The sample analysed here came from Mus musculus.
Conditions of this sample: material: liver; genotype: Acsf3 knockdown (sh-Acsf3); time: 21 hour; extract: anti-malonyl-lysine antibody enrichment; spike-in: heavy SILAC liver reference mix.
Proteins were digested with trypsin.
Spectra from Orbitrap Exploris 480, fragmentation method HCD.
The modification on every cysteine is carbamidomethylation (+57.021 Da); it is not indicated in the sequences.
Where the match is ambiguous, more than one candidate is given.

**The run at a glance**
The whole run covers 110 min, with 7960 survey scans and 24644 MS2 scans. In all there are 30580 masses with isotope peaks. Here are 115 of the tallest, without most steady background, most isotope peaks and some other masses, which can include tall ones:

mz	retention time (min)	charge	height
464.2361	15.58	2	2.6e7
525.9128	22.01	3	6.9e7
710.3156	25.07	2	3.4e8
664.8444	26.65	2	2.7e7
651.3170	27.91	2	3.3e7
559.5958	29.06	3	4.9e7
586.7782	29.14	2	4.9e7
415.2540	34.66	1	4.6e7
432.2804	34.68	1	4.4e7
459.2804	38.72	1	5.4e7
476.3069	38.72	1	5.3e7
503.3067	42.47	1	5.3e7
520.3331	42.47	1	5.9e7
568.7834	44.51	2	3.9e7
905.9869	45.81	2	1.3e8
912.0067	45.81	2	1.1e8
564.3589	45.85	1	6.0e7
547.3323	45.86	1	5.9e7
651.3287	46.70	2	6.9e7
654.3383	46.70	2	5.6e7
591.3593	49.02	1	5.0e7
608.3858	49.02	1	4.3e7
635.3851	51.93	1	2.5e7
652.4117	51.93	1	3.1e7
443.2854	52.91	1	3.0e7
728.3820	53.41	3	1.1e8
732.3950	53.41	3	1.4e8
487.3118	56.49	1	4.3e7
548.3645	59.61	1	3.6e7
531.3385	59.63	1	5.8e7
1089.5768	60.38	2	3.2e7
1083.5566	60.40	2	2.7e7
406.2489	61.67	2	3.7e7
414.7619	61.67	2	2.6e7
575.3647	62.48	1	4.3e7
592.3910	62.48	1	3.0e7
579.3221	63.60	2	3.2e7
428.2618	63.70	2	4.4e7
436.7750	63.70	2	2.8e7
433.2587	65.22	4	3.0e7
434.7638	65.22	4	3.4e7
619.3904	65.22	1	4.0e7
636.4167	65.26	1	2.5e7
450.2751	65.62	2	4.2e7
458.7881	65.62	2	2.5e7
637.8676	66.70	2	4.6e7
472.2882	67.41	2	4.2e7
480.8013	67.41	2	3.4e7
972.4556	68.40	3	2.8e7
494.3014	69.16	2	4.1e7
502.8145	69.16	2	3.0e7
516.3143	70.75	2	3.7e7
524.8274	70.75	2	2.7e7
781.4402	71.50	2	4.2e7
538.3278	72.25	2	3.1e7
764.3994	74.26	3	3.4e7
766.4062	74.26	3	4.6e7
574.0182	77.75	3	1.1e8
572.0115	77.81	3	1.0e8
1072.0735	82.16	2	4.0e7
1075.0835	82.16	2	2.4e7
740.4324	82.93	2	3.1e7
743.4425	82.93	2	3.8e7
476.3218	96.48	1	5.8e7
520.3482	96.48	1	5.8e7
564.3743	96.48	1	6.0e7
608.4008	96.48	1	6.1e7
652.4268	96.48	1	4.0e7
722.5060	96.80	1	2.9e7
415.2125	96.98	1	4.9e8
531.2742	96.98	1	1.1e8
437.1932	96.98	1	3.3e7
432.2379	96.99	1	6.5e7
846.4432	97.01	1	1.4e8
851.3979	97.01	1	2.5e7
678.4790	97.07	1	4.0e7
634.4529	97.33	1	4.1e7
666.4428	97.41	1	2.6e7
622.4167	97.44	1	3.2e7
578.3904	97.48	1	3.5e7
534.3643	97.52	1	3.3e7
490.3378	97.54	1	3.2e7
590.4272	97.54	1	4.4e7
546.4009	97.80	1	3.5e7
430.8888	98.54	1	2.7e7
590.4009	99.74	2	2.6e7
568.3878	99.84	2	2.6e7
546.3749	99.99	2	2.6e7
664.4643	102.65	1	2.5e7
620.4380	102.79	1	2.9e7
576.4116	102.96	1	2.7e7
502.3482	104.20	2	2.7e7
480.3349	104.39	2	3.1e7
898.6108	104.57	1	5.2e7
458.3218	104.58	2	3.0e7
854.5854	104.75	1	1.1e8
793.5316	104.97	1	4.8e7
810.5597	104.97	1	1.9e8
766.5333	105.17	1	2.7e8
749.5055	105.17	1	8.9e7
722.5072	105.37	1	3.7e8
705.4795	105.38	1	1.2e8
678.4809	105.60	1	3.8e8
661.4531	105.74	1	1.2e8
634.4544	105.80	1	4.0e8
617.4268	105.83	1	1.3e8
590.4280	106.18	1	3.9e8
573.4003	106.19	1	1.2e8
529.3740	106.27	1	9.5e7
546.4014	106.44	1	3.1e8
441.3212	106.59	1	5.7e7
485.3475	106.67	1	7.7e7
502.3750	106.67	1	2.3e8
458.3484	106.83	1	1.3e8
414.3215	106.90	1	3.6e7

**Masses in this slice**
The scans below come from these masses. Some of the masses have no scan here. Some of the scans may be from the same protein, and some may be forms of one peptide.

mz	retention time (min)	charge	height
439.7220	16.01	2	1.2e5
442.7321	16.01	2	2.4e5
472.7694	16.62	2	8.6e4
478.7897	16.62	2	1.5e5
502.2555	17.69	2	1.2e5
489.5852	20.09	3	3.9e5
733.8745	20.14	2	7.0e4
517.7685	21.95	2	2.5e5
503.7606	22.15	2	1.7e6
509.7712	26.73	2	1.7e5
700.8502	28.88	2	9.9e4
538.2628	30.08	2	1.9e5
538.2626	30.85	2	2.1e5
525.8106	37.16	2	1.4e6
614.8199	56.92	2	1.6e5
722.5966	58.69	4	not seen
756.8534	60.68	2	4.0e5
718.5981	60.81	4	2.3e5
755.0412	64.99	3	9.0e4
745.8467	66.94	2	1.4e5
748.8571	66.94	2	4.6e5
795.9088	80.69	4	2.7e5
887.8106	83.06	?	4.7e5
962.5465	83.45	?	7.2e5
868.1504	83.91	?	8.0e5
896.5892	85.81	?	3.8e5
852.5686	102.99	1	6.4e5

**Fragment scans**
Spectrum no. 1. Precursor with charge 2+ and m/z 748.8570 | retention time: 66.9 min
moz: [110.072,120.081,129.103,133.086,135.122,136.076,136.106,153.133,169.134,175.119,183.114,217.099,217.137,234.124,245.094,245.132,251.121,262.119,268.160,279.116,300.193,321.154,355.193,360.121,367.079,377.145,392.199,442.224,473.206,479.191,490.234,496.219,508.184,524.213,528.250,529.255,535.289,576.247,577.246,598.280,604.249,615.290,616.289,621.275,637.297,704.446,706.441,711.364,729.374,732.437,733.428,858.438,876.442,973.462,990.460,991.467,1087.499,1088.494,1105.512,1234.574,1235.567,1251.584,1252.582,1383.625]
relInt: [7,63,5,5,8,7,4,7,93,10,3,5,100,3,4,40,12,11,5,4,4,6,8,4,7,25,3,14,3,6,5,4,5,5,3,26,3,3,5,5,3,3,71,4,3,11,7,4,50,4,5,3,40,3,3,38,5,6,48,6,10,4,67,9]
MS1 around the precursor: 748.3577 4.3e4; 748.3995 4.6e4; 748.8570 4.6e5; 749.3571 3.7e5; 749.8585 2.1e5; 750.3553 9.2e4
Fragment ions: 153.133 y(1) | 268.160 y(2) | 355.193 y(3) | 442.224 y(4) | 529.255 y(5) | 616.289 y(6) | 729.374 y(7) | 876.442 y(8) | 991.467 y(9) | 1105.512 y(10) | 1252.582 y(11) | 1383.625 y(12) | 245.132 b(2) | 392.199 b(3) | 621.275 b(5) | 135.122 y(1)-18 | 136.106 y(1)-17 | 598.280 y(6)-18 | 711.364 y(7)-18 | 858.438 y(8)-18 | 973.462 y(9)-18 | 1087.499 y(10)-18 | 1088.494 y(10)-17 | 1234.574 y(11)-18 | 604.249 b(5)-17 | 217.137 a(2) | 234.124 FN-28 internal | 251.121 MF-28 internal | 262.119 FN internal | 279.116 MF internal | 377.145 FND internal | 490.234 NDFL internal | 508.184 MFND internal | 524.213 FNDF internal | 120.081 F immonium
Top candidate: LMFNDFLSSSSDK[+6.0201] (confidence 0.99)
Protein: Hydroxymethylglutaryl-CoA synthase, mitochondrial (Hmgcs2, P54869)

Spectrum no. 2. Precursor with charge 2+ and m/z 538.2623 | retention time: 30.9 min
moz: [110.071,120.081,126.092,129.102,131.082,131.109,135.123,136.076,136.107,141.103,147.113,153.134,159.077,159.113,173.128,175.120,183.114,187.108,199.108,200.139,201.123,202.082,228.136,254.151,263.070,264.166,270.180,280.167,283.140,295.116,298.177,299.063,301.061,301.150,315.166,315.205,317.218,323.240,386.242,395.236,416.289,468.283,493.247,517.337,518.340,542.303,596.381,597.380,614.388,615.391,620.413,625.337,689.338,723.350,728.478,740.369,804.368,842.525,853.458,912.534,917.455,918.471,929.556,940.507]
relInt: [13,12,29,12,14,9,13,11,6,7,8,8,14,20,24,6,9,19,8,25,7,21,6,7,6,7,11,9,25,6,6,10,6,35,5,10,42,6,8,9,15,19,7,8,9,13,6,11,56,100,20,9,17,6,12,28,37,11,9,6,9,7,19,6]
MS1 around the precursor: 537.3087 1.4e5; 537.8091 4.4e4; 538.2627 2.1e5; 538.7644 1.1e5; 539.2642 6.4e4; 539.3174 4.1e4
Fragment ions: 153.134 y(1) | 395.236 y(3) | 542.303 y(4) | 689.338 y(5) | 804.368 y(6) | 917.455 y(7) | 159.077 b(2) | 135.123 y(1)-18 | 136.107 y(1)-17 | 264.166 y(2)-17 | 740.369 y(6)-64 | 853.458 y(7)-64 | 254.151 b(3)-18 | 131.082 a(2) | 120.081 F immonium
Top candidate: ASLDM[+15.9949]FNQK[+6.0201] (confidence 0.99)
Protein: Hydroxymethylglutaryl-CoA synthase, mitochondrial (Hmgcs2, P54869)

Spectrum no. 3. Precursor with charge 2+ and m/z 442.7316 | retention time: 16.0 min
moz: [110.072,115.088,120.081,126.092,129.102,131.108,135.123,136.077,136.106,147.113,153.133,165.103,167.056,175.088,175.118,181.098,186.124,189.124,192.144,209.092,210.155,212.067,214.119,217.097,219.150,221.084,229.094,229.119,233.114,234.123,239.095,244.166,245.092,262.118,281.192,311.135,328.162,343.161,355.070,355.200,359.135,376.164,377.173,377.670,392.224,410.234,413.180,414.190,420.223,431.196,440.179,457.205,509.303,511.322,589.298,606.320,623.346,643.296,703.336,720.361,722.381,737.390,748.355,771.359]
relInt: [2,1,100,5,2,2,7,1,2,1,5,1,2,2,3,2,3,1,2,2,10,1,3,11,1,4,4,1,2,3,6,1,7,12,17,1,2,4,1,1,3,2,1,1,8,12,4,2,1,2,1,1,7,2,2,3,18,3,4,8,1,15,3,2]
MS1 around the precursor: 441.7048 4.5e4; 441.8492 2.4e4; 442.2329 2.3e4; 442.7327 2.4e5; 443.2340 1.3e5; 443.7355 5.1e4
Fragment ions: 153.133 y(1) | 210.155 y(2) | 281.192 y(3) | 410.234 y(4) | 509.303 y(5) | 623.346 y(6) | 737.390 y(7) | 262.118 b(2) | 376.164 b(3) | 135.123 y(1)-18 | 136.106 y(1)-17 | 192.144 y(2)-18 | 392.224 y(4)-18 | 606.320 y(6)-17 | 720.361 y(7)-17 | 245.092 b(2)-17 | 359.135 b(3)-17 | 234.123 a(2) | 186.124 NV-28 internal | 214.119 NV internal | 229.094 NN internal | 229.119 VE internal | 328.162 NNV internal | 343.161 NVE internal | 457.205 NNVE internal | 120.081 F immonium
Top candidate: FNNVEAGK[+6.0201] (confidence 0.99)
Protein: Hydroxymethylglutaryl-CoA synthase, mitochondrial (Hmgcs2, P54869)

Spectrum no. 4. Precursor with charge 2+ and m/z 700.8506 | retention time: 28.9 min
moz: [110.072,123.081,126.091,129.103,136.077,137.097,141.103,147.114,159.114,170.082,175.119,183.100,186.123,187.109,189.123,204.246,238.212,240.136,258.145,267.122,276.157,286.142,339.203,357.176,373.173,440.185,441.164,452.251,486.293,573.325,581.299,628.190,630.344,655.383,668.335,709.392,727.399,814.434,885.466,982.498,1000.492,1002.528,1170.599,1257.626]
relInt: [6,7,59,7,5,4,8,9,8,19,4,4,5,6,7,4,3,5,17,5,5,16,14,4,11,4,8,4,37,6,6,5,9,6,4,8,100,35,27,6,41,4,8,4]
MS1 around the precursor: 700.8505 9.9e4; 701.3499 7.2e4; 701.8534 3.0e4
Fragment ions: 147.114 y(1) | 276.157 y(2) | 486.293 y(4) | 573.325 y(5) | 630.344 y(6) | 727.399 y(7) | 814.434 y(8) | 885.466 y(9) | 1000.492 y(10) | 187.109 b(2) | 129.103 y(1)-18 | 258.145 y(2)-18 | 709.392 y(7)-18 | 982.498 y(10)-18 | 159.114 a(2) | 452.251 PGSPL internal
Top candidate: VSK[+86.0004]DASPGSPLEK (confidence 0.99)
Protein: Hydroxymethylglutaryl-CoA synthase, mitochondrial (Hmgcs2, P54869)

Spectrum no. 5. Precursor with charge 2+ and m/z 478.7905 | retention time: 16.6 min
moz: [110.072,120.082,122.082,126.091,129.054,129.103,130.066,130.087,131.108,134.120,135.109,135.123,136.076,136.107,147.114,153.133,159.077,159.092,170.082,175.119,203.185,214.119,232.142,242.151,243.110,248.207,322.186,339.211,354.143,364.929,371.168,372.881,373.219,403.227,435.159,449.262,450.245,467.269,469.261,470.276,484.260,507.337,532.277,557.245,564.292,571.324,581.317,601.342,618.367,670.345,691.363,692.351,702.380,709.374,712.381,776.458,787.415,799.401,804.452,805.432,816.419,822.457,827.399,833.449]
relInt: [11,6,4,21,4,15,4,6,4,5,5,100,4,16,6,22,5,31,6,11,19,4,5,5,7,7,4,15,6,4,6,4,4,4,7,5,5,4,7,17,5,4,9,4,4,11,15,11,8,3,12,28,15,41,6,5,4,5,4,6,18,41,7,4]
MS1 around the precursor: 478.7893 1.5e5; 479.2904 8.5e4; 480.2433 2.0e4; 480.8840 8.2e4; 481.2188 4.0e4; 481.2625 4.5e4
Fragment ions: 153.133 y(1) | 339.211 y(2) | 467.269 y(3) | 581.317 y(4) | 709.374 y(5) | 822.457 y(6) | 248.207 b(2) | 618.367 b(5) | 804.452 b(6) | 135.123 y(1)-18 | 136.107 y(1)-17 | 322.186 y(2)-17 | 449.262 y(3)-18 | 450.245 y(3)-17 | 564.292 y(4)-17 | 692.351 y(5)-17 | 805.432 y(6)-17 | 601.342 b(5)-17 | 787.415 b(6)-17 | 776.458 a(6) | 470.276 precursor-17^2 | 242.151 IQ internal | 243.110 QN internal | 371.168 QNQ internal | 557.245 QNQW internal | 159.092 W immonium
Top candidate: K[+6.0201]IQNQWK[+6.0201] (confidence 0.99)
Protein: Hydroxymethylglutaryl-CoA synthase, mitochondrial (Hmgcs2, P54869)

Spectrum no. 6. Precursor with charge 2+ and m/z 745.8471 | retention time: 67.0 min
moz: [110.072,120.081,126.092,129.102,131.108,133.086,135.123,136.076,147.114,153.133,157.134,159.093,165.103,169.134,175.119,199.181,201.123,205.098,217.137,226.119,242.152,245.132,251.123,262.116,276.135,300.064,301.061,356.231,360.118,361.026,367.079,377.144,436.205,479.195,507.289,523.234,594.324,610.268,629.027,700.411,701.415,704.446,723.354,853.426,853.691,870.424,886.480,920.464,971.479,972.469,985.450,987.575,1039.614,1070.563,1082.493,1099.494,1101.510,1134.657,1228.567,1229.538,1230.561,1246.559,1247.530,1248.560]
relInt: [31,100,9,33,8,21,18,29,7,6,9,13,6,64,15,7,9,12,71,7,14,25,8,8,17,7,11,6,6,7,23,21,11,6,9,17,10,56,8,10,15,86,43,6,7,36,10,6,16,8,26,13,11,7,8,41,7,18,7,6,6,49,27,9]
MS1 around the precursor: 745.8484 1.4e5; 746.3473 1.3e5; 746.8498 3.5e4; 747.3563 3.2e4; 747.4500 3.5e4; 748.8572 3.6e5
Compared with scan 1, this peptide measures about 6.02 Da lighter. Recurring here: that scan's b(2). Shifted by that mass: scan 1's y(1) to 147.114, y(4) to 436.205, y(5) to 523.234, y(6) to 610.268, y(7) to 723.354.
Fragment ions: 147.114 y(1) | 436.205 y(4) | 523.234 y(5) | 610.268 y(6) | 723.354 y(7) | 870.424 y(8) | 985.450 y(9) | 1099.494 y(10) | 1246.559 y(11) | 245.132 b(2) | 129.102 y(1)-18 | 217.137 a(2) | 201.123 LS internal | 377.144 FND internal | 120.081 F immonium
Top candidate: LMFNDFLSSSSDK (confidence 0.99)
Protein: Hydroxymethylglutaryl-CoA synthase, mitochondrial (Hmgcs2, P54869)

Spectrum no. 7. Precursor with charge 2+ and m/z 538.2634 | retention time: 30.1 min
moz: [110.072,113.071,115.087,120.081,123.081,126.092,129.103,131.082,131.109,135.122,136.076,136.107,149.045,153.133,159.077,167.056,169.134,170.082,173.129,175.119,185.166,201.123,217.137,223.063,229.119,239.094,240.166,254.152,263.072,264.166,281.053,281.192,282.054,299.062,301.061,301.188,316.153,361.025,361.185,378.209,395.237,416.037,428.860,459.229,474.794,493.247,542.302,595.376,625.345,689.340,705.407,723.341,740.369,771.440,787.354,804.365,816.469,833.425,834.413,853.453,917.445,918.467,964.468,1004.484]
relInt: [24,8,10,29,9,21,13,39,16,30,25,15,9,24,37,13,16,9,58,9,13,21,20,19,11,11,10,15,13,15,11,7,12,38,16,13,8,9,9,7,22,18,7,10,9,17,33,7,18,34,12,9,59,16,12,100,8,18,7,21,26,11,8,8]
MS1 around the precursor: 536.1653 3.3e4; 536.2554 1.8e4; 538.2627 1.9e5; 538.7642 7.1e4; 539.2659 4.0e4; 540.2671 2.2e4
The same precursor as scan 2. The peaks in common include that scan's b(2), y(1), y(3), y(4), y(5), y(6) and y(7).
Fragment ions: 153.133 y(1) | 281.192 y(2) | 395.237 y(3) | 542.302 y(4) | 689.340 y(5) | 804.365 y(6) | 917.445 y(7) | 459.229 y(7)^2 | 1004.484 y(8) | 159.077 b(2) | 135.122 y(1)-18 | 136.107 y(1)-17 | 264.166 y(2)-17 | 378.209 y(3)-17 | 625.345 y(5)-64 | 740.369 y(6)-64 | 853.453 y(7)-64 | 254.152 b(3)-18 | 131.082 a(2) | 316.153 SLD internal | 120.081 F immonium
Top candidate: ASLDM[+15.9949]FNQK[+6.0201] (confidence 0.99)
Protein: Hydroxymethylglutaryl-CoA synthase, mitochondrial (Hmgcs2, P54869)

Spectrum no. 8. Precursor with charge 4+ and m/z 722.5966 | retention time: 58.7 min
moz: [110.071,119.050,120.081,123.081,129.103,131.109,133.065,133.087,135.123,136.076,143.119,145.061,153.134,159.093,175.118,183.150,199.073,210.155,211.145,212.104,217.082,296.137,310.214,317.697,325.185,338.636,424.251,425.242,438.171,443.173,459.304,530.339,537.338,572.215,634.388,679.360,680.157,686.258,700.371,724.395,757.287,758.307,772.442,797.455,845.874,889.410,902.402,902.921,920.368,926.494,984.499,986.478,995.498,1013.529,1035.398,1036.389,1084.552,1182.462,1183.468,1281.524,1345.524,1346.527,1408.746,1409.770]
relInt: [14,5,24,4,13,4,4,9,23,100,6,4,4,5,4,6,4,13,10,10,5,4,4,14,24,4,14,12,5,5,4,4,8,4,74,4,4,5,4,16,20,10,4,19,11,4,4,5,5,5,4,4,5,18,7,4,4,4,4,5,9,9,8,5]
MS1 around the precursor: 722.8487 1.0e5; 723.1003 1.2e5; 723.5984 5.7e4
Fragment ions: 153.134 y(1) | 210.155 y(2) | 325.185 y(3) | 424.251 y(4) | 537.338 y(5) | 634.388 y(6) | 317.697 y(6)^2 | 797.455 y(7) | 926.494 y(8) | 1013.529 y(9) | 1084.552 y(10) | 1408.746 y(13) | 984.499 y(17)^2 | 296.137 b(3) | 443.173 b(4) | 572.215 b(5) | 686.258 b(6) | 757.287 b(7) | 920.368 b(8) | 1035.398 b(9) | 1182.462 b(10) | 1345.524 b(11) | 845.874 b(14)^2 | 902.402 b(15)^2 | 135.123 y(1)-18 | 1281.524 b(11)-64 | 183.150 PL-28 internal | 199.073 SE-18 internal | 211.145 PL internal | 212.104 PN internal | 217.082 SE internal | 310.214 PLV internal | 425.242 PLVD internal | 459.304 K[+6.0201]PNL internal | 110.071 H immonium | 120.081 F immonium | 136.076 Y immonium | 1183.468 b(10)+i | 1346.527 b(11)+i
Top candidate: GTHM[+15.9949]ENAYDFYK[+6.0201]PNLASEYPLVDGK[+6.0201] (confidence 0.99)
Protein: Hydroxymethylglutaryl-CoA synthase, mitochondrial (Hmgcs2, P54869)

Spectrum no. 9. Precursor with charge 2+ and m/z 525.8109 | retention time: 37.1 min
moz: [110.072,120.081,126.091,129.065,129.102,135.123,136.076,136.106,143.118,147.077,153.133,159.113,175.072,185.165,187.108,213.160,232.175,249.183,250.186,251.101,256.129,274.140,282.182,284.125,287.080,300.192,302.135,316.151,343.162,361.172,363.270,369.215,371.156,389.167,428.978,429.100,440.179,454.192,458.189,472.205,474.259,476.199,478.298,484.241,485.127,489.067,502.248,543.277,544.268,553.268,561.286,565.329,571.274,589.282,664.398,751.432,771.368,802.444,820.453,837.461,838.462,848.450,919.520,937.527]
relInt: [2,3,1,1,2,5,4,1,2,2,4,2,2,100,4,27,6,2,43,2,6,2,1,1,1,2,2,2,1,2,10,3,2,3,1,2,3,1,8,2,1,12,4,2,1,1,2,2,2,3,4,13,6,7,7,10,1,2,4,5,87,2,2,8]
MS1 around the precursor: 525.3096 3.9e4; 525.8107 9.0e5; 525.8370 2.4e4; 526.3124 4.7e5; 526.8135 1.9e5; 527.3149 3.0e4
Fragment ions: 153.133 y(1) | 250.186 y(2) | 363.270 y(3) | 478.298 y(4) | 565.329 y(5) | 664.398 y(6) | 751.432 y(7) | 838.462 y(8) | 937.527 y(9) | 213.160 b(2) | 300.192 b(3) | 135.123 y(1)-18 | 136.106 y(1)-17 | 232.175 y(2)-18 | 820.453 y(8)-18 | 919.520 y(9)-18 | 282.182 b(3)-18 | 369.215 b(4)-18 | 185.165 a(2) | 147.077 SS-28 internal | 159.113 VS-28 internal | 175.072 SS internal | 187.108 VS internal | 256.129 VSS-18 internal | 274.140 VSS internal | 284.125 VSD-18 internal | 302.135 VSD internal | 316.151 SDL internal | 361.172 SSVS internal | 389.167 SVSD internal
Top candidate: LVSSVSDLPK[+6.0201] (confidence 0.99)
Protein: Hydroxymethylglutaryl-CoA synthase, mitochondrial (Hmgcs2, P54869)

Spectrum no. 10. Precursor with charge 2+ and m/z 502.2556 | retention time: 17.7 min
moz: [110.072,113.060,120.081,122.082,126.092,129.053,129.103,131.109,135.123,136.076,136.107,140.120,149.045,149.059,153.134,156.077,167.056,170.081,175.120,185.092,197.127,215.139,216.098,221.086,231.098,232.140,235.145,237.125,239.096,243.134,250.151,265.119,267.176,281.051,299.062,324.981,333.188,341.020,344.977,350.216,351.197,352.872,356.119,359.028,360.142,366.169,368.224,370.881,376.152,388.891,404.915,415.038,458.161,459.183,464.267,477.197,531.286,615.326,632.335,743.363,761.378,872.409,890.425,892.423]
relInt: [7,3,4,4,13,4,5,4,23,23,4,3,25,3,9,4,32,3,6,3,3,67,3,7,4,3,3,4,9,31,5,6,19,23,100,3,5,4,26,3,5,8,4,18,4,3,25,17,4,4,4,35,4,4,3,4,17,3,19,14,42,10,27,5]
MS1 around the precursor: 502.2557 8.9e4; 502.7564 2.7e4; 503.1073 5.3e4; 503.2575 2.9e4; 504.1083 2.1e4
Fragment ions: 153.134 y(1) | 267.176 y(2) | 368.224 y(3) | 531.286 y(4) | 632.335 y(5) | 761.378 y(6) | 890.425 y(7) | 243.134 b(2) | 135.123 y(1)-18 | 136.107 y(1)-17 | 250.151 y(2)-17 | 350.216 y(3)-18 | 351.197 y(3)-17 | 743.363 y(6)-18 | 872.409 y(7)-18 | 215.139 a(2) | 216.098 TN internal | 231.098 ET internal | 237.125 TY-28 internal | 265.119 TY internal | 360.142 EET internal | 366.169 TYT internal | 136.076 Y immonium
Top candidate: LEETYTNK[+6.0201] (confidence 0.99)
Protein: Hydroxymethylglutaryl-CoA synthase, mitochondrial (Hmgcs2, P54869)

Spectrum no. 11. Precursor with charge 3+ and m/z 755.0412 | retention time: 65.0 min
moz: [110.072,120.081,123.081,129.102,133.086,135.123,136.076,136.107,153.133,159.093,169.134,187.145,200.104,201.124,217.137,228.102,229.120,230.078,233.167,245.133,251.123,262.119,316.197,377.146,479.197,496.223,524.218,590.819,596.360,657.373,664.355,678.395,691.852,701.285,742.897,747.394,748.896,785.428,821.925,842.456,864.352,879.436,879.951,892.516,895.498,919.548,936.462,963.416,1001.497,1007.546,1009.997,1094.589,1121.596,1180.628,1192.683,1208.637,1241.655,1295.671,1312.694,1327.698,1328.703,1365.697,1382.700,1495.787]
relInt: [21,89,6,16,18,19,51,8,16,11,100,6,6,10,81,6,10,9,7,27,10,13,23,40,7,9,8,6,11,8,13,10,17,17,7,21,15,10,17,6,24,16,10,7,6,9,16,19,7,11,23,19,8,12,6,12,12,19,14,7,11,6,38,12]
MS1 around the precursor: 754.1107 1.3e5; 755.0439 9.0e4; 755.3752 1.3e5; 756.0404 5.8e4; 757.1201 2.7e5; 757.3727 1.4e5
Against scan 1, this peptide measures about 766.40 Da heavier. Shared peaks include scan 1's b(2) and y(1). Shifted by that mass: scan 1's y(3) to 1121.596 (y(9) here), y(4) to 1208.637 (y(10) here), y(5) to 1295.671 (y(11) here), y(6) to 1382.700 (y(12) here), y(7) to 1495.787 (y(13) here).
Fragment ions: 153.133 y(1) | 316.197 y(2) | 657.373 y(5) | 785.428 y(6) | 919.548 y(7) | 1121.596 y(9) | 1208.637 y(10) | 1295.671 y(11) | 1382.700 y(12) | 691.852 y(12)^2 | 1495.787 y(13) | 821.925 y(14)^2 | 879.436 y(15)^2 | 936.462 y(16)^2 | 1009.997 y(17)^2 | 245.133 b(2) | 135.123 y(1)-18 | 136.107 y(1)-17 | 1001.497 y(17)-17^2 | 217.137 a(2) | 201.124 LS internal | 230.078 ND internal | 262.119 FN internal | 377.146 FND internal | 524.218 FNDF internal | 120.081 F immonium | 136.076 Y immonium
Top candidate: LMFNDFLSSSSDK[+6.0201]QNNLYK[+6.0201] (confidence 0.99)
Protein: Hydroxymethylglutaryl-CoA synthase, mitochondrial (Hmgcs2, P54869)

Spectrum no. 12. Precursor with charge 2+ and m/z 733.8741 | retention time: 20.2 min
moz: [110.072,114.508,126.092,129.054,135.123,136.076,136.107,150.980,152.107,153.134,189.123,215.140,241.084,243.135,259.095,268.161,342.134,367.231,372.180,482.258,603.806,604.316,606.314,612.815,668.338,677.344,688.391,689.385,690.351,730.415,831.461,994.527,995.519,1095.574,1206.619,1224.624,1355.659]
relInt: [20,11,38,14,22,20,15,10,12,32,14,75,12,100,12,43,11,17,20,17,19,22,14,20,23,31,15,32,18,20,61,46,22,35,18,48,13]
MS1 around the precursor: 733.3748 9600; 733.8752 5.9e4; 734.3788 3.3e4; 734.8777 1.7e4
Compared with scan 10, the neutral mass is about 463.24 Da heavier. Shared peaks include that scan's b(2) and y(1). Moved by the same mass: that scan's y(2) to 730.415 (y(6) here), y(3) to 831.461 (y(7) here), y(4) to 994.527 (y(8) here), y(5) to 1095.574 (y(9) here), y(6) to 1224.624 (y(10) here).
Fragment ions: 153.134 y(1) | 268.161 y(2) | 367.231 y(3) | 482.258 y(4) | 730.415 y(6) | 831.461 y(7) | 994.527 y(8) | 1095.574 y(9) | 1224.624 y(10) | 612.815 y(10)^2 | 677.344 y(11)^2 | 243.135 b(2) | 372.180 b(3) | 135.123 y(1)-18 | 136.107 y(1)-17 | 1206.619 y(10)-18 | 603.806 y(10)-18^2 | 668.338 y(11)-18^2 | 215.140 a(2) | 241.084 EE-18 internal | 259.095 EE internal | 136.076 Y immonium
Top candidate: LEETYTNK[+6.0201]DVDK[+6.0201] (confidence 0.99)
Protein: Hydroxymethylglutaryl-CoA synthase, mitochondrial (Hmgcs2, P54869)

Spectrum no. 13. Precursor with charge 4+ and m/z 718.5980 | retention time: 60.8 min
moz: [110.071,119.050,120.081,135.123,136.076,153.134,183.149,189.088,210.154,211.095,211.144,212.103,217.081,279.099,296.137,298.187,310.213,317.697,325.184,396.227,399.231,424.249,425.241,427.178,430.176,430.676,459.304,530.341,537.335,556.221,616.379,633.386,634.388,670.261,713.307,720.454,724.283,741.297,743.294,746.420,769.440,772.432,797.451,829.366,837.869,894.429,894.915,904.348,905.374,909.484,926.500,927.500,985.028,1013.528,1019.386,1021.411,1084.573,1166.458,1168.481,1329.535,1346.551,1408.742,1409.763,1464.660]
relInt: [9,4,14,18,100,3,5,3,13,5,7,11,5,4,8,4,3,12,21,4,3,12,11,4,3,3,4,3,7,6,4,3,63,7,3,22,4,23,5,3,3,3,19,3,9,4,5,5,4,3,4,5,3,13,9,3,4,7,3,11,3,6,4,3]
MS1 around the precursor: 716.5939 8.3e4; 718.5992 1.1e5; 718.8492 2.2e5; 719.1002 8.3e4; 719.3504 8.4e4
Relative to scan 8, this peptide measures about 15.99 Da lighter. Recurring here: scan 8's y(5), y(6), y(6)^2, y(7), y(8), y(9), y(10) and y(13). Moved by the same mass: scan 8's b(4) to 427.178, b(5) to 556.221, b(6) to 670.261, b(7) to 741.297, b(9) to 1019.386.
Fragment ions: 153.134 y(1) | 210.154 y(2) | 325.184 y(3) | 424.249 y(4) | 537.335 y(5) | 634.388 y(6) | 317.697 y(6)^2 | 797.451 y(7) | 399.231 y(7)^2 | 926.500 y(8) | 1013.528 y(9) | 1084.573 y(10) | 1408.742 y(13) | 296.137 b(3) | 427.178 b(4) | 556.221 b(5) | 670.261 b(6) | 741.297 b(7) | 904.348 b(8) | 1019.386 b(9) | 1166.458 b(10) | 1329.535 b(11) | 837.869 b(14)^2 | 894.429 b(15)^2 | 135.123 y(1)-18 | 616.379 y(6)-18 | 909.484 y(8)-17 | 724.283 b(7)-17 | 829.366 b(14)-17^2 | 713.307 a(7) | 183.149 PL-28 internal | 189.088 SE-28 internal | 211.144 PL internal | 212.103 PN internal | 217.081 SE internal | 279.099 YD internal | 298.187 YK[+6.0201] internal | 310.213 PLV internal | 396.227 PNLA internal | 425.241 PLVD internal | 459.304 K[+6.0201]PNL internal | 110.071 H immonium | 120.081 F immonium | 136.076 Y immonium
Top candidate: GTHMENAYDFYK[+6.0201]PNLASEYPLVDGK[+6.0201] (confidence 0.99)
Protein: Hydroxymethylglutaryl-CoA synthase, mitochondrial (Hmgcs2, P54869)

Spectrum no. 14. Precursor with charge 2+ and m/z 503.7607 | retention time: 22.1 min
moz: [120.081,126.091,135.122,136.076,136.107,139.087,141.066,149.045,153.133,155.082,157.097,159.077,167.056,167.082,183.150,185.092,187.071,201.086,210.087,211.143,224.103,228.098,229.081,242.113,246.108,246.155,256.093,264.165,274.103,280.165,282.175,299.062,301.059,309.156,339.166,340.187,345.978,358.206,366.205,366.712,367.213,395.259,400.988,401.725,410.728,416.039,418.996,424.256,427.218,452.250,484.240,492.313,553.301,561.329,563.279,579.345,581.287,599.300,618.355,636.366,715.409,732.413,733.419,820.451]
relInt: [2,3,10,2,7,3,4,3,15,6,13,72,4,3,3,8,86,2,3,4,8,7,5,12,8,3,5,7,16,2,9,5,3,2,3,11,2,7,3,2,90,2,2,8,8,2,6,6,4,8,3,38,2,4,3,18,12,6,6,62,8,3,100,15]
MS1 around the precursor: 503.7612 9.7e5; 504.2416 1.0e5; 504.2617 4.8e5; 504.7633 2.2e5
Fragment ions: 153.133 y(1) | 282.175 y(2) | 395.259 y(3) | 492.313 y(4) | 579.345 y(5) | 636.366 y(6) | 733.419 y(7) | 367.213 y(7)^2 | 820.451 y(8) | 410.728 y(8)^2 | 187.071 b(2) | 274.103 b(3) | 135.122 y(1)-18 | 136.107 y(1)-17 | 264.165 y(2)-18 | 561.329 y(5)-18 | 618.355 y(6)-18 | 715.409 y(7)-18 | 358.206 y(7)-18^2 | 401.725 y(8)-18^2 | 256.093 b(3)-18 | 159.077 a(2) | 246.108 a(3) | 155.082 PG internal | 157.097 SP-28 internal | 167.082 SP-18 internal | 183.150 PL-28 internal | 185.092 SP internal | 211.143 PL internal | 224.103 SPG-18 internal | 242.113 SPG internal | 339.166 PGSP internal | 340.187 PLE internal | 427.218 SPLE internal | 452.250 PGSPL internal
Top candidate: DASPGSPLEK[+6.0201] (confidence 0.99)
Protein: Hydroxymethylglutaryl-CoA synthase, mitochondrial (Hmgcs2, P54869)

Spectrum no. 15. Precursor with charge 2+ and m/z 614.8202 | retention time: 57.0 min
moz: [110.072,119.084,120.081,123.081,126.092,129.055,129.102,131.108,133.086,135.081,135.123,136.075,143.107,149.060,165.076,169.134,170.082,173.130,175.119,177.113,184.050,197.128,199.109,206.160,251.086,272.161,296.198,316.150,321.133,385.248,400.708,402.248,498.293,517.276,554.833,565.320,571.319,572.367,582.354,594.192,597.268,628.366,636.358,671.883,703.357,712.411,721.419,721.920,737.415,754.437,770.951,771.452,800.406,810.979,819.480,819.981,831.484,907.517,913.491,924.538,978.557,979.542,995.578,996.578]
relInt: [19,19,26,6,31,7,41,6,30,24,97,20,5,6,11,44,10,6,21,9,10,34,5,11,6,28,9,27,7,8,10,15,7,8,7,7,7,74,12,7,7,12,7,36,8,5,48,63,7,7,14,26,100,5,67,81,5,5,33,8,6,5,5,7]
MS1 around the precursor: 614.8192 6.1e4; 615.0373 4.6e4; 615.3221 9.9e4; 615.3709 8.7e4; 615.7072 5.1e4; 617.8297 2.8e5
Fragment ions: 175.119 y(1) | 402.248 y(4) | 517.276 y(5) | 703.357 y(6) | 800.406 y(7) | 400.708 y(7)^2 | 913.491 y(8) | 316.150 b(2)
Top candidate: TK[+86.0004]LPWDAVGR (confidence 0.99)
Protein: Hydroxymethylglutaryl-CoA synthase, mitochondrial (Hmgcs2, P54869)

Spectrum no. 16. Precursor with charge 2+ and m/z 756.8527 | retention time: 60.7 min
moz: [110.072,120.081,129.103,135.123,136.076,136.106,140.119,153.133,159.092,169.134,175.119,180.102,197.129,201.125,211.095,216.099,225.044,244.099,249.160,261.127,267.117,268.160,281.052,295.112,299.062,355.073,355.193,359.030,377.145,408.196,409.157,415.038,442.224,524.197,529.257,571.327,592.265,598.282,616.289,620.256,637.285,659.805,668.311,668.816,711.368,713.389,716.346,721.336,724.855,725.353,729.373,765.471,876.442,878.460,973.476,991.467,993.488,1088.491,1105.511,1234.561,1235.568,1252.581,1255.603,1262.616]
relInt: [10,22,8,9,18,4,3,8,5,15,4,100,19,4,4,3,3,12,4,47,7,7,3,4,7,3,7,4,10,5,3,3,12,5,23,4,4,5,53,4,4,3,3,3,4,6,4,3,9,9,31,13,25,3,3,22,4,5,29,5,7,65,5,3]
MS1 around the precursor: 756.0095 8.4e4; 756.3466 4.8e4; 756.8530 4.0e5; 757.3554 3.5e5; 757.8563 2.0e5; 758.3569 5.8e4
Relative to scan 1, the neutral mass is about 15.99 Da heavier. The peaks in common include that scan's y(4), y(5), y(6), y(7), y(8), y(9), y(10) and y(11). Shifted by that mass: that scan's b(2) to 261.127, b(3) to 408.196.
Fragment ions: 153.133 y(1) | 268.160 y(2) | 355.193 y(3) | 442.224 y(4) | 529.257 y(5) | 616.289 y(6) | 729.373 y(7) | 876.442 y(8) | 991.467 y(9) | 1105.511 y(10) | 1252.581 y(11) | 261.127 b(2) | 408.196 b(3) | 135.123 y(1)-18 | 136.106 y(1)-17 | 598.282 y(6)-18 | 711.368 y(7)-18 | 1088.491 y(10)-17 | 1234.561 y(11)-18 | 197.129 b(2)-64 | 724.855 precursor-64^2 | 201.125 LS internal | 267.117 M[+15.9949]F-28 internal | 295.112 M[+15.9949]F internal | 377.145 FND internal | 409.157 M[+15.9949]FN internal | 120.081 F immonium | 725.353 precursor-64^2+i | 1235.568 y(11)-18+i
Top candidate: LM[+15.9949]FNDFLSSSSDK[+6.0201] (confidence 0.99)
Protein: Hydroxymethylglutaryl-CoA synthase, mitochondrial (Hmgcs2, P54869)

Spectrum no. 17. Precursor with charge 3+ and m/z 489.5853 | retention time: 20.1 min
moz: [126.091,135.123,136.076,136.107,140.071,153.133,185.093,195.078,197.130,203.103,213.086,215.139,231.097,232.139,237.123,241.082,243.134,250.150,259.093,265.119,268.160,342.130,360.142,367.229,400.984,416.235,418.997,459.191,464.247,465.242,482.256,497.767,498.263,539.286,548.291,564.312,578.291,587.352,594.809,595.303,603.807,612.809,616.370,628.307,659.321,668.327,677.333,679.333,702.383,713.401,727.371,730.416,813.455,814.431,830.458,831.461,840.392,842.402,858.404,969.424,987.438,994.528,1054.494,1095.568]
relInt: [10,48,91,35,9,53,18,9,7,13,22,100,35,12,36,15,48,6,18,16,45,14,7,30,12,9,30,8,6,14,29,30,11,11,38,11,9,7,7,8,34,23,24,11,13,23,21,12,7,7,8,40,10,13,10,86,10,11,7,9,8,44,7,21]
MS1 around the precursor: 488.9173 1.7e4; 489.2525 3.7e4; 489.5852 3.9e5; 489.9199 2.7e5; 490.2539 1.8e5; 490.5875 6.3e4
The same neutral mass as scan 12, at another charge and at about the same time. The peaks in common include that scan's y(3), y(4), y(6), y(7), y(8), y(9), y(10)^2 and y(11)^2.
Fragment ions: 153.133 y(1) | 268.160 y(2) | 367.229 y(3) | 482.256 y(4) | 616.370 y(5) | 730.416 y(6) | 831.461 y(7) | 416.235 y(7)^2 | 994.528 y(8) | 497.767 y(8)^2 | 1095.568 y(9) | 548.291 y(9)^2 | 612.809 y(10)^2 | 677.333 y(11)^2 | 243.134 b(2) | 135.123 y(1)-18 | 136.107 y(1)-17 | 250.150 y(2)-18 | 464.247 y(4)-18 | 813.455 y(7)-18 | 814.431 y(7)-17 | 539.286 y(9)-18^2 | 603.807 y(10)-18^2 | 668.327 y(11)-18^2 | 215.139 a(2) | 203.103 ET-28 internal | 213.086 ET-18 internal | 231.097 ET internal | 237.123 TY-28 internal | 241.082 EE-18 internal | 259.093 EE internal | 265.119 TY internal | 342.130 EET-18 internal | 360.142 EET internal | 465.242 TNK[+6.0201]D internal | 136.076 Y immonium
Top candidate: LEETYTNK[+6.0201]DVDK[+6.0201] (confidence 0.99)
Protein: Hydroxymethylglutaryl-CoA synthase, mitochondrial (Hmgcs2, P54869)

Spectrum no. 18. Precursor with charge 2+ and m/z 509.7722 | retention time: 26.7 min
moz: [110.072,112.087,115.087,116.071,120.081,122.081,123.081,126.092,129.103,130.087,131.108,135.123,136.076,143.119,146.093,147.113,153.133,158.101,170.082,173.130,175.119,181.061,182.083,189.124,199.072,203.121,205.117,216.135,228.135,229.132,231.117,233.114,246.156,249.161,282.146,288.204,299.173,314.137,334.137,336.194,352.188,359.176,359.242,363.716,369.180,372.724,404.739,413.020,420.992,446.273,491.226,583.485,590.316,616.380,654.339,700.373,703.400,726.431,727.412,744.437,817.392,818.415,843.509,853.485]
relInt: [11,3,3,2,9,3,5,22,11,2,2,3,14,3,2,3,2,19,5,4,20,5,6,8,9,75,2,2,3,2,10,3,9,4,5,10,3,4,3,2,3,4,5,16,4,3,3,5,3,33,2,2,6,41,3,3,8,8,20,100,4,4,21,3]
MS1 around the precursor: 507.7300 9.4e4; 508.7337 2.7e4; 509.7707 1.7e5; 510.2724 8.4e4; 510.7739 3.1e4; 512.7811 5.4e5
Fragment ions: 175.119 y(1) | 246.156 y(2) | 359.242 y(3) | 446.273 y(4) | 231.117 b(2) | 359.176 b(3) | 229.132 y(2)-17 | 203.121 a(2) | 112.087 R-17 immonium
Top candidate: MVQK[+86.0004]SLAR (confidence 0.99)
Protein: Hydroxymethylglutaryl-CoA synthase, mitochondrial (Hmgcs2, P54869)

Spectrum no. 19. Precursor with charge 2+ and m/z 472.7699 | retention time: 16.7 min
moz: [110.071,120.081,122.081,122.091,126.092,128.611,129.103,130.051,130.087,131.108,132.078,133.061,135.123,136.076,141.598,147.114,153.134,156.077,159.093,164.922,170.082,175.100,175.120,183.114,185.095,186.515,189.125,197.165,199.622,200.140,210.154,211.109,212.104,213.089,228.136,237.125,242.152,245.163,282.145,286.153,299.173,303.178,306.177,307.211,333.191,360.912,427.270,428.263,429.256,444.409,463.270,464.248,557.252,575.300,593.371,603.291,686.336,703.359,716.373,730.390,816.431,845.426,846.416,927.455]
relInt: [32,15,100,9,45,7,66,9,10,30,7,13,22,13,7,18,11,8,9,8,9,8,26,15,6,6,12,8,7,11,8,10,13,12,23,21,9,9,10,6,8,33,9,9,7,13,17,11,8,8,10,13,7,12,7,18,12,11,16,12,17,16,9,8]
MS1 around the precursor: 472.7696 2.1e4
Fragment ions: 147.114 y(1) | 333.191 y(2) | 575.300 y(4) | 703.359 y(5) | 816.431 y(6) | 129.103 y(1)-18 | 130.087 y(1)-17 | 686.336 y(5)-17 | 464.248 precursor-17^2 | 159.093 W immonium
Top candidate: KIQNQWK (confidence 0.90)
Protein: Hydroxymethylglutaryl-CoA synthase, mitochondrial (Hmgcs2, P54869)

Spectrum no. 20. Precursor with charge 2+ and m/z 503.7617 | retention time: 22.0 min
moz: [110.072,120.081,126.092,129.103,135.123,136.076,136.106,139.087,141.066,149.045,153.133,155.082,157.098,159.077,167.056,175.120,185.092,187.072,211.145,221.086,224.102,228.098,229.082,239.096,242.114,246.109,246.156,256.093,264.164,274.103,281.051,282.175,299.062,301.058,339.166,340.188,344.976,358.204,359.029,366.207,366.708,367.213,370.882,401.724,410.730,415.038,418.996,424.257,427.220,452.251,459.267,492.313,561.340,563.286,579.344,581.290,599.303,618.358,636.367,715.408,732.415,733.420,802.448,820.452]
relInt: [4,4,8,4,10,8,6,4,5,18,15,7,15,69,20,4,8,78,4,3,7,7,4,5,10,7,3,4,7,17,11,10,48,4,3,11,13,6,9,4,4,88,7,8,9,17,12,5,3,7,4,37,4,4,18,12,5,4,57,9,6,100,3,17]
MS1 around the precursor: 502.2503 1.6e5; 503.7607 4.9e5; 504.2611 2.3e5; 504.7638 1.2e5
The same precursor as scan 14 and at about the same time. Shared peaks include that scan's y(2), y(4), y(5), y(6), y(7), y(7)^2, y(8) and y(8)^2.
Fragment ions: 153.133 y(1) | 282.175 y(2) | 492.313 y(4) | 579.344 y(5) | 636.367 y(6) | 733.420 y(7) | 367.213 y(7)^2 | 820.452 y(8) | 410.730 y(8)^2 | 187.072 b(2) | 274.103 b(3) | 135.123 y(1)-18 | 136.106 y(1)-17 | 264.164 y(2)-18 | 561.340 y(5)-18 | 618.358 y(6)-18 | 715.408 y(7)-18 | 358.204 y(7)-18^2 | 802.448 y(8)-18 | 401.724 y(8)-18^2 | 256.093 b(3)-18 | 159.077 a(2) | 246.109 a(3) | 155.082 PG internal | 157.098 SP-28 internal | 185.092 SP internal | 211.145 PL internal | 224.102 SPG-18 internal | 242.114 SPG internal | 339.166 PGSP internal | 340.188 PLE internal | 427.220 SPLE internal | 452.251 PGSPL internal | 581.290 PGSPLE internal
Top candidate: DASPGSPLEK[+6.0201] (confidence 0.99)
Protein: Hydroxymethylglutaryl-CoA synthase, mitochondrial (Hmgcs2, P54869)

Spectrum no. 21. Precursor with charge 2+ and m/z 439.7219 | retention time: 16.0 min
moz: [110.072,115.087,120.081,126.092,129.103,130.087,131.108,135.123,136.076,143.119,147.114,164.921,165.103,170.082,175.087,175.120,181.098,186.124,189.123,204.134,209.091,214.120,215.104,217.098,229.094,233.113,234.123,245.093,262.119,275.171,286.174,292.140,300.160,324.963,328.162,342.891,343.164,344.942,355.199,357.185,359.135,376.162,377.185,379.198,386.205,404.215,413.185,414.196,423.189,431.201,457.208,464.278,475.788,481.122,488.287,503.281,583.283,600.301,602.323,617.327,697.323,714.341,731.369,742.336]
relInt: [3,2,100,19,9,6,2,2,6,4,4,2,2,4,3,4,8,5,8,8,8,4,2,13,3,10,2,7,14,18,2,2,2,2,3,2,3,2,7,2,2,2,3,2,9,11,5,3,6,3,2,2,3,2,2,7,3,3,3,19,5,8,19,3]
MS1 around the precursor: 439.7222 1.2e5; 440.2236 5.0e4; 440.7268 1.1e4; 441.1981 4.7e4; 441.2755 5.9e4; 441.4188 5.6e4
Against scan 3, this peptide measures about 6.02 Da lighter. Shared peaks include that scan's b(2) and b(3). Shifted by that mass: scan 3's y(1) to 147.114, y(2) to 204.134, y(3) to 275.171, y(4) to 404.215, y(5) to 503.281.
Fragment ions: 147.114 y(1) | 204.134 y(2) | 275.171 y(3) | 404.215 y(4) | 503.281 y(5) | 617.327 y(6) | 731.369 y(7) | 262.119 b(2) | 376.162 b(3) | 129.103 y(1)-18 | 130.087 y(1)-17 | 186.124 y(2)-18 | 386.205 y(4)-18 | 600.301 y(6)-17 | 300.160 y(6)-18^2 | 714.341 y(7)-17 | 357.185 y(7)-18^2 | 245.093 b(2)-17 | 359.135 b(3)-17 | 234.123 a(2) | 214.120 NV internal | 229.094 NN internal | 328.162 NNV internal | 343.164 NVE internal | 414.196 NVEA internal | 457.208 NNVE internal | 120.081 F immonium
Top candidate: FNNVEAGK (confidence 0.99)
Protein: Hydroxymethylglutaryl-CoA synthase, mitochondrial (Hmgcs2, P54869)

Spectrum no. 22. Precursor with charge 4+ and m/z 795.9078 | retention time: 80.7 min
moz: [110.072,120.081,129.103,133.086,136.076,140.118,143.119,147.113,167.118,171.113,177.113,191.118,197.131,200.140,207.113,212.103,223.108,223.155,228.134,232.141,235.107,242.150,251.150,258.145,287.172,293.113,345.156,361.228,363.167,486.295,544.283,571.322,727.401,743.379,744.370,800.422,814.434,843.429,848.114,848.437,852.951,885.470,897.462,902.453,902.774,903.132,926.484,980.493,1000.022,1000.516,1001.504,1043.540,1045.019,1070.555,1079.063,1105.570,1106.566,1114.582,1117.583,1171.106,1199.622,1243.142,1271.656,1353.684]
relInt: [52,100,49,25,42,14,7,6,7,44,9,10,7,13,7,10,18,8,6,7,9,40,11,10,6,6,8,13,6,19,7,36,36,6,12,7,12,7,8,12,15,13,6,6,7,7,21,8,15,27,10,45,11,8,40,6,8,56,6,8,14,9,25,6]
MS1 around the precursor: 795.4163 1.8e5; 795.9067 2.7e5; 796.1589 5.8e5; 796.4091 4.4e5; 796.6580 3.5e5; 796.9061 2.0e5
Compared with scan 4, this peptide measures about 1779.92 Da heavier. Recurring here: that scan's y(1), y(4), y(7), y(8) and y(9).
Fragment ions: 147.113 y(1) | 486.295 y(4) | 727.401 y(7) | 814.434 y(8) | 885.470 y(9) | 852.951 y(16)^2 | 926.484 y(17)^2 | 1000.022 y(18)^2 | 1043.540 y(19)^2 | 1079.063 y(20)^2 | 1114.582 y(21)^2 | 743.379 y(21)^3 | 1171.106 y(22)^2 | 1199.622 y(23)^2 | 1243.142 y(24)^2 | 1271.656 y(25)^2 | 848.114 y(25)^3 | 902.453 y(26)^3 | 980.493 y(28)^3 | 171.113 b(2) | 242.150 b(3) | 129.103 y(1)-18 | 258.145 y(2)-18 | 800.422 y(15)-18^2 | 1105.570 y(21)-18^2 | 143.119 a(2) | 207.113 FS-28 internal | 235.107 FS internal | 363.167 GAFS internal | 120.081 F immonium | 136.076 Y immonium | 1000.516 y(18)^2+i
Top candidate: IGAFSYGSGLAASFFSFRVSKDASPGSPLEK (confidence 0.99)
Protein: Hydroxymethylglutaryl-CoA synthase, mitochondrial (Hmgcs2, P54869)

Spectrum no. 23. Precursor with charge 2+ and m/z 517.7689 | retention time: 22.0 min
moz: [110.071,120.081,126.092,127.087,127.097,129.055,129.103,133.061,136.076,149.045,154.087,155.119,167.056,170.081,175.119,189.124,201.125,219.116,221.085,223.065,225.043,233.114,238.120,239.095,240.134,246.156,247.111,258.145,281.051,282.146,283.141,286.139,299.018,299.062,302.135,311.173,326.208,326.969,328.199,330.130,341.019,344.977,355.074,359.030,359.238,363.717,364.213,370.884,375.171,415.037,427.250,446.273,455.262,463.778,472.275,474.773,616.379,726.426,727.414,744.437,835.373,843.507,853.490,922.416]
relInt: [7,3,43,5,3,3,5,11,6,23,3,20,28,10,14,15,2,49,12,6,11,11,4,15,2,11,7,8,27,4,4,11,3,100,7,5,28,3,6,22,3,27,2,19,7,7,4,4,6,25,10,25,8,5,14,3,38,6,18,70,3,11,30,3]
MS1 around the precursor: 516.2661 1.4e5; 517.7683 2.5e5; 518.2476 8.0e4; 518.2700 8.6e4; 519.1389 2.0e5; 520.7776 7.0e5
Compared with scan 18, this peptide measures about 15.99 Da heavier. Recurring here: scan 18's y(1), y(2), y(3) and y(4). Moved by the same mass: scan 18's b(2) to 247.111, b(3) to 375.171.
Fragment ions: 175.119 y(1) | 246.156 y(2) | 359.238 y(3) | 446.273 y(4) | 247.111 b(2) | 375.171 b(3) | 311.173 b(3)-64 | 219.116 a(2)
Top candidate: M[+15.9949]VQK[+86.0004]SLAR (confidence 0.90)
Protein: Hydroxymethylglutaryl-CoA synthase, mitochondrial (Hmgcs2, P54869)

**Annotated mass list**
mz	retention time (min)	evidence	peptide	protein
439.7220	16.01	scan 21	FNNVEAGK	Hmgcs2
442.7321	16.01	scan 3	FNNVEAGK[+6.0201]	Hmgcs2
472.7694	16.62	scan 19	KIQNQWK	Hmgcs2
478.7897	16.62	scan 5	K[+6.0201]IQNQWK[+6.0201]	Hmgcs2
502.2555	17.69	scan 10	LEETYTNK[+6.0201]	Hmgcs2
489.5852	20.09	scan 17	LEETYTNK[+6.0201]DVDK[+6.0201]	Hmgcs2
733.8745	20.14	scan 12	LEETYTNK[+6.0201]DVDK[+6.0201]	Hmgcs2
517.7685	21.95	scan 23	M[+15.9949]VQK[+86.0004]SLAR	Hmgcs2
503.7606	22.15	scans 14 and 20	DASPGSPLEK[+6.0201]	Hmgcs2
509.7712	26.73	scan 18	MVQK[+86.0004]SLAR	Hmgcs2
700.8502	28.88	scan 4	VSK[+86.0004]DASPGSPLEK	Hmgcs2
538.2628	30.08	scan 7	ASLDM[+15.9949]FNQK[+6.0201]	Hmgcs2
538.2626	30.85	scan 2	ASLDM[+15.9949]FNQK[+6.0201]	Hmgcs2
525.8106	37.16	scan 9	LVSSVSDLPK[+6.0201]	Hmgcs2
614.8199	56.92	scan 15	TK[+86.0004]LPWDAVGR	Hmgcs2
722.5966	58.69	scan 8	GTHM[+15.9949]ENAYDFYK[+6.0201]PNLASEYPLVDGK[+6.0201]	Hmgcs2
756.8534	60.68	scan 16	LM[+15.9949]FNDFLSSSSDK[+6.0201]	Hmgcs2
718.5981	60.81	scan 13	GTHMENAYDFYK[+6.0201]PNLASEYPLVDGK[+6.0201]	Hmgcs2
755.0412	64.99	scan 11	LMFNDFLSSSSDK[+6.0201]QNNLYK[+6.0201]	Hmgcs2
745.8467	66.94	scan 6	LMFNDFLSSSSDK	Hmgcs2
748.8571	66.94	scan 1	LMFNDFLSSSSDK[+6.0201]	Hmgcs2
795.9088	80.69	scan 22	IGAFSYGSGLAASFFSFRVSKDASPGSPLEK	Hmgcs2
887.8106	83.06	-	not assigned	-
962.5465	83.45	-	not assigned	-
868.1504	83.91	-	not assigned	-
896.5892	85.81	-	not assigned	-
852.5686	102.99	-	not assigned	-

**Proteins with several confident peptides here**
- Scans 1, 2, 3, 4, 5, 6, 7, 8, 9, 10, 11, 12, 13, 14, 15, 16, 17, 18, 19, 20, 21, 22 and 23: 14 peptides of Hydroxymethylglutaryl-CoA synthase, mitochondrial (Hmgcs2, P54869). These scans cover residues 76-83, 117-126, 232-256, 276-282, 307-333, 343-354, 359-367 and 407-447 of its 508 residues.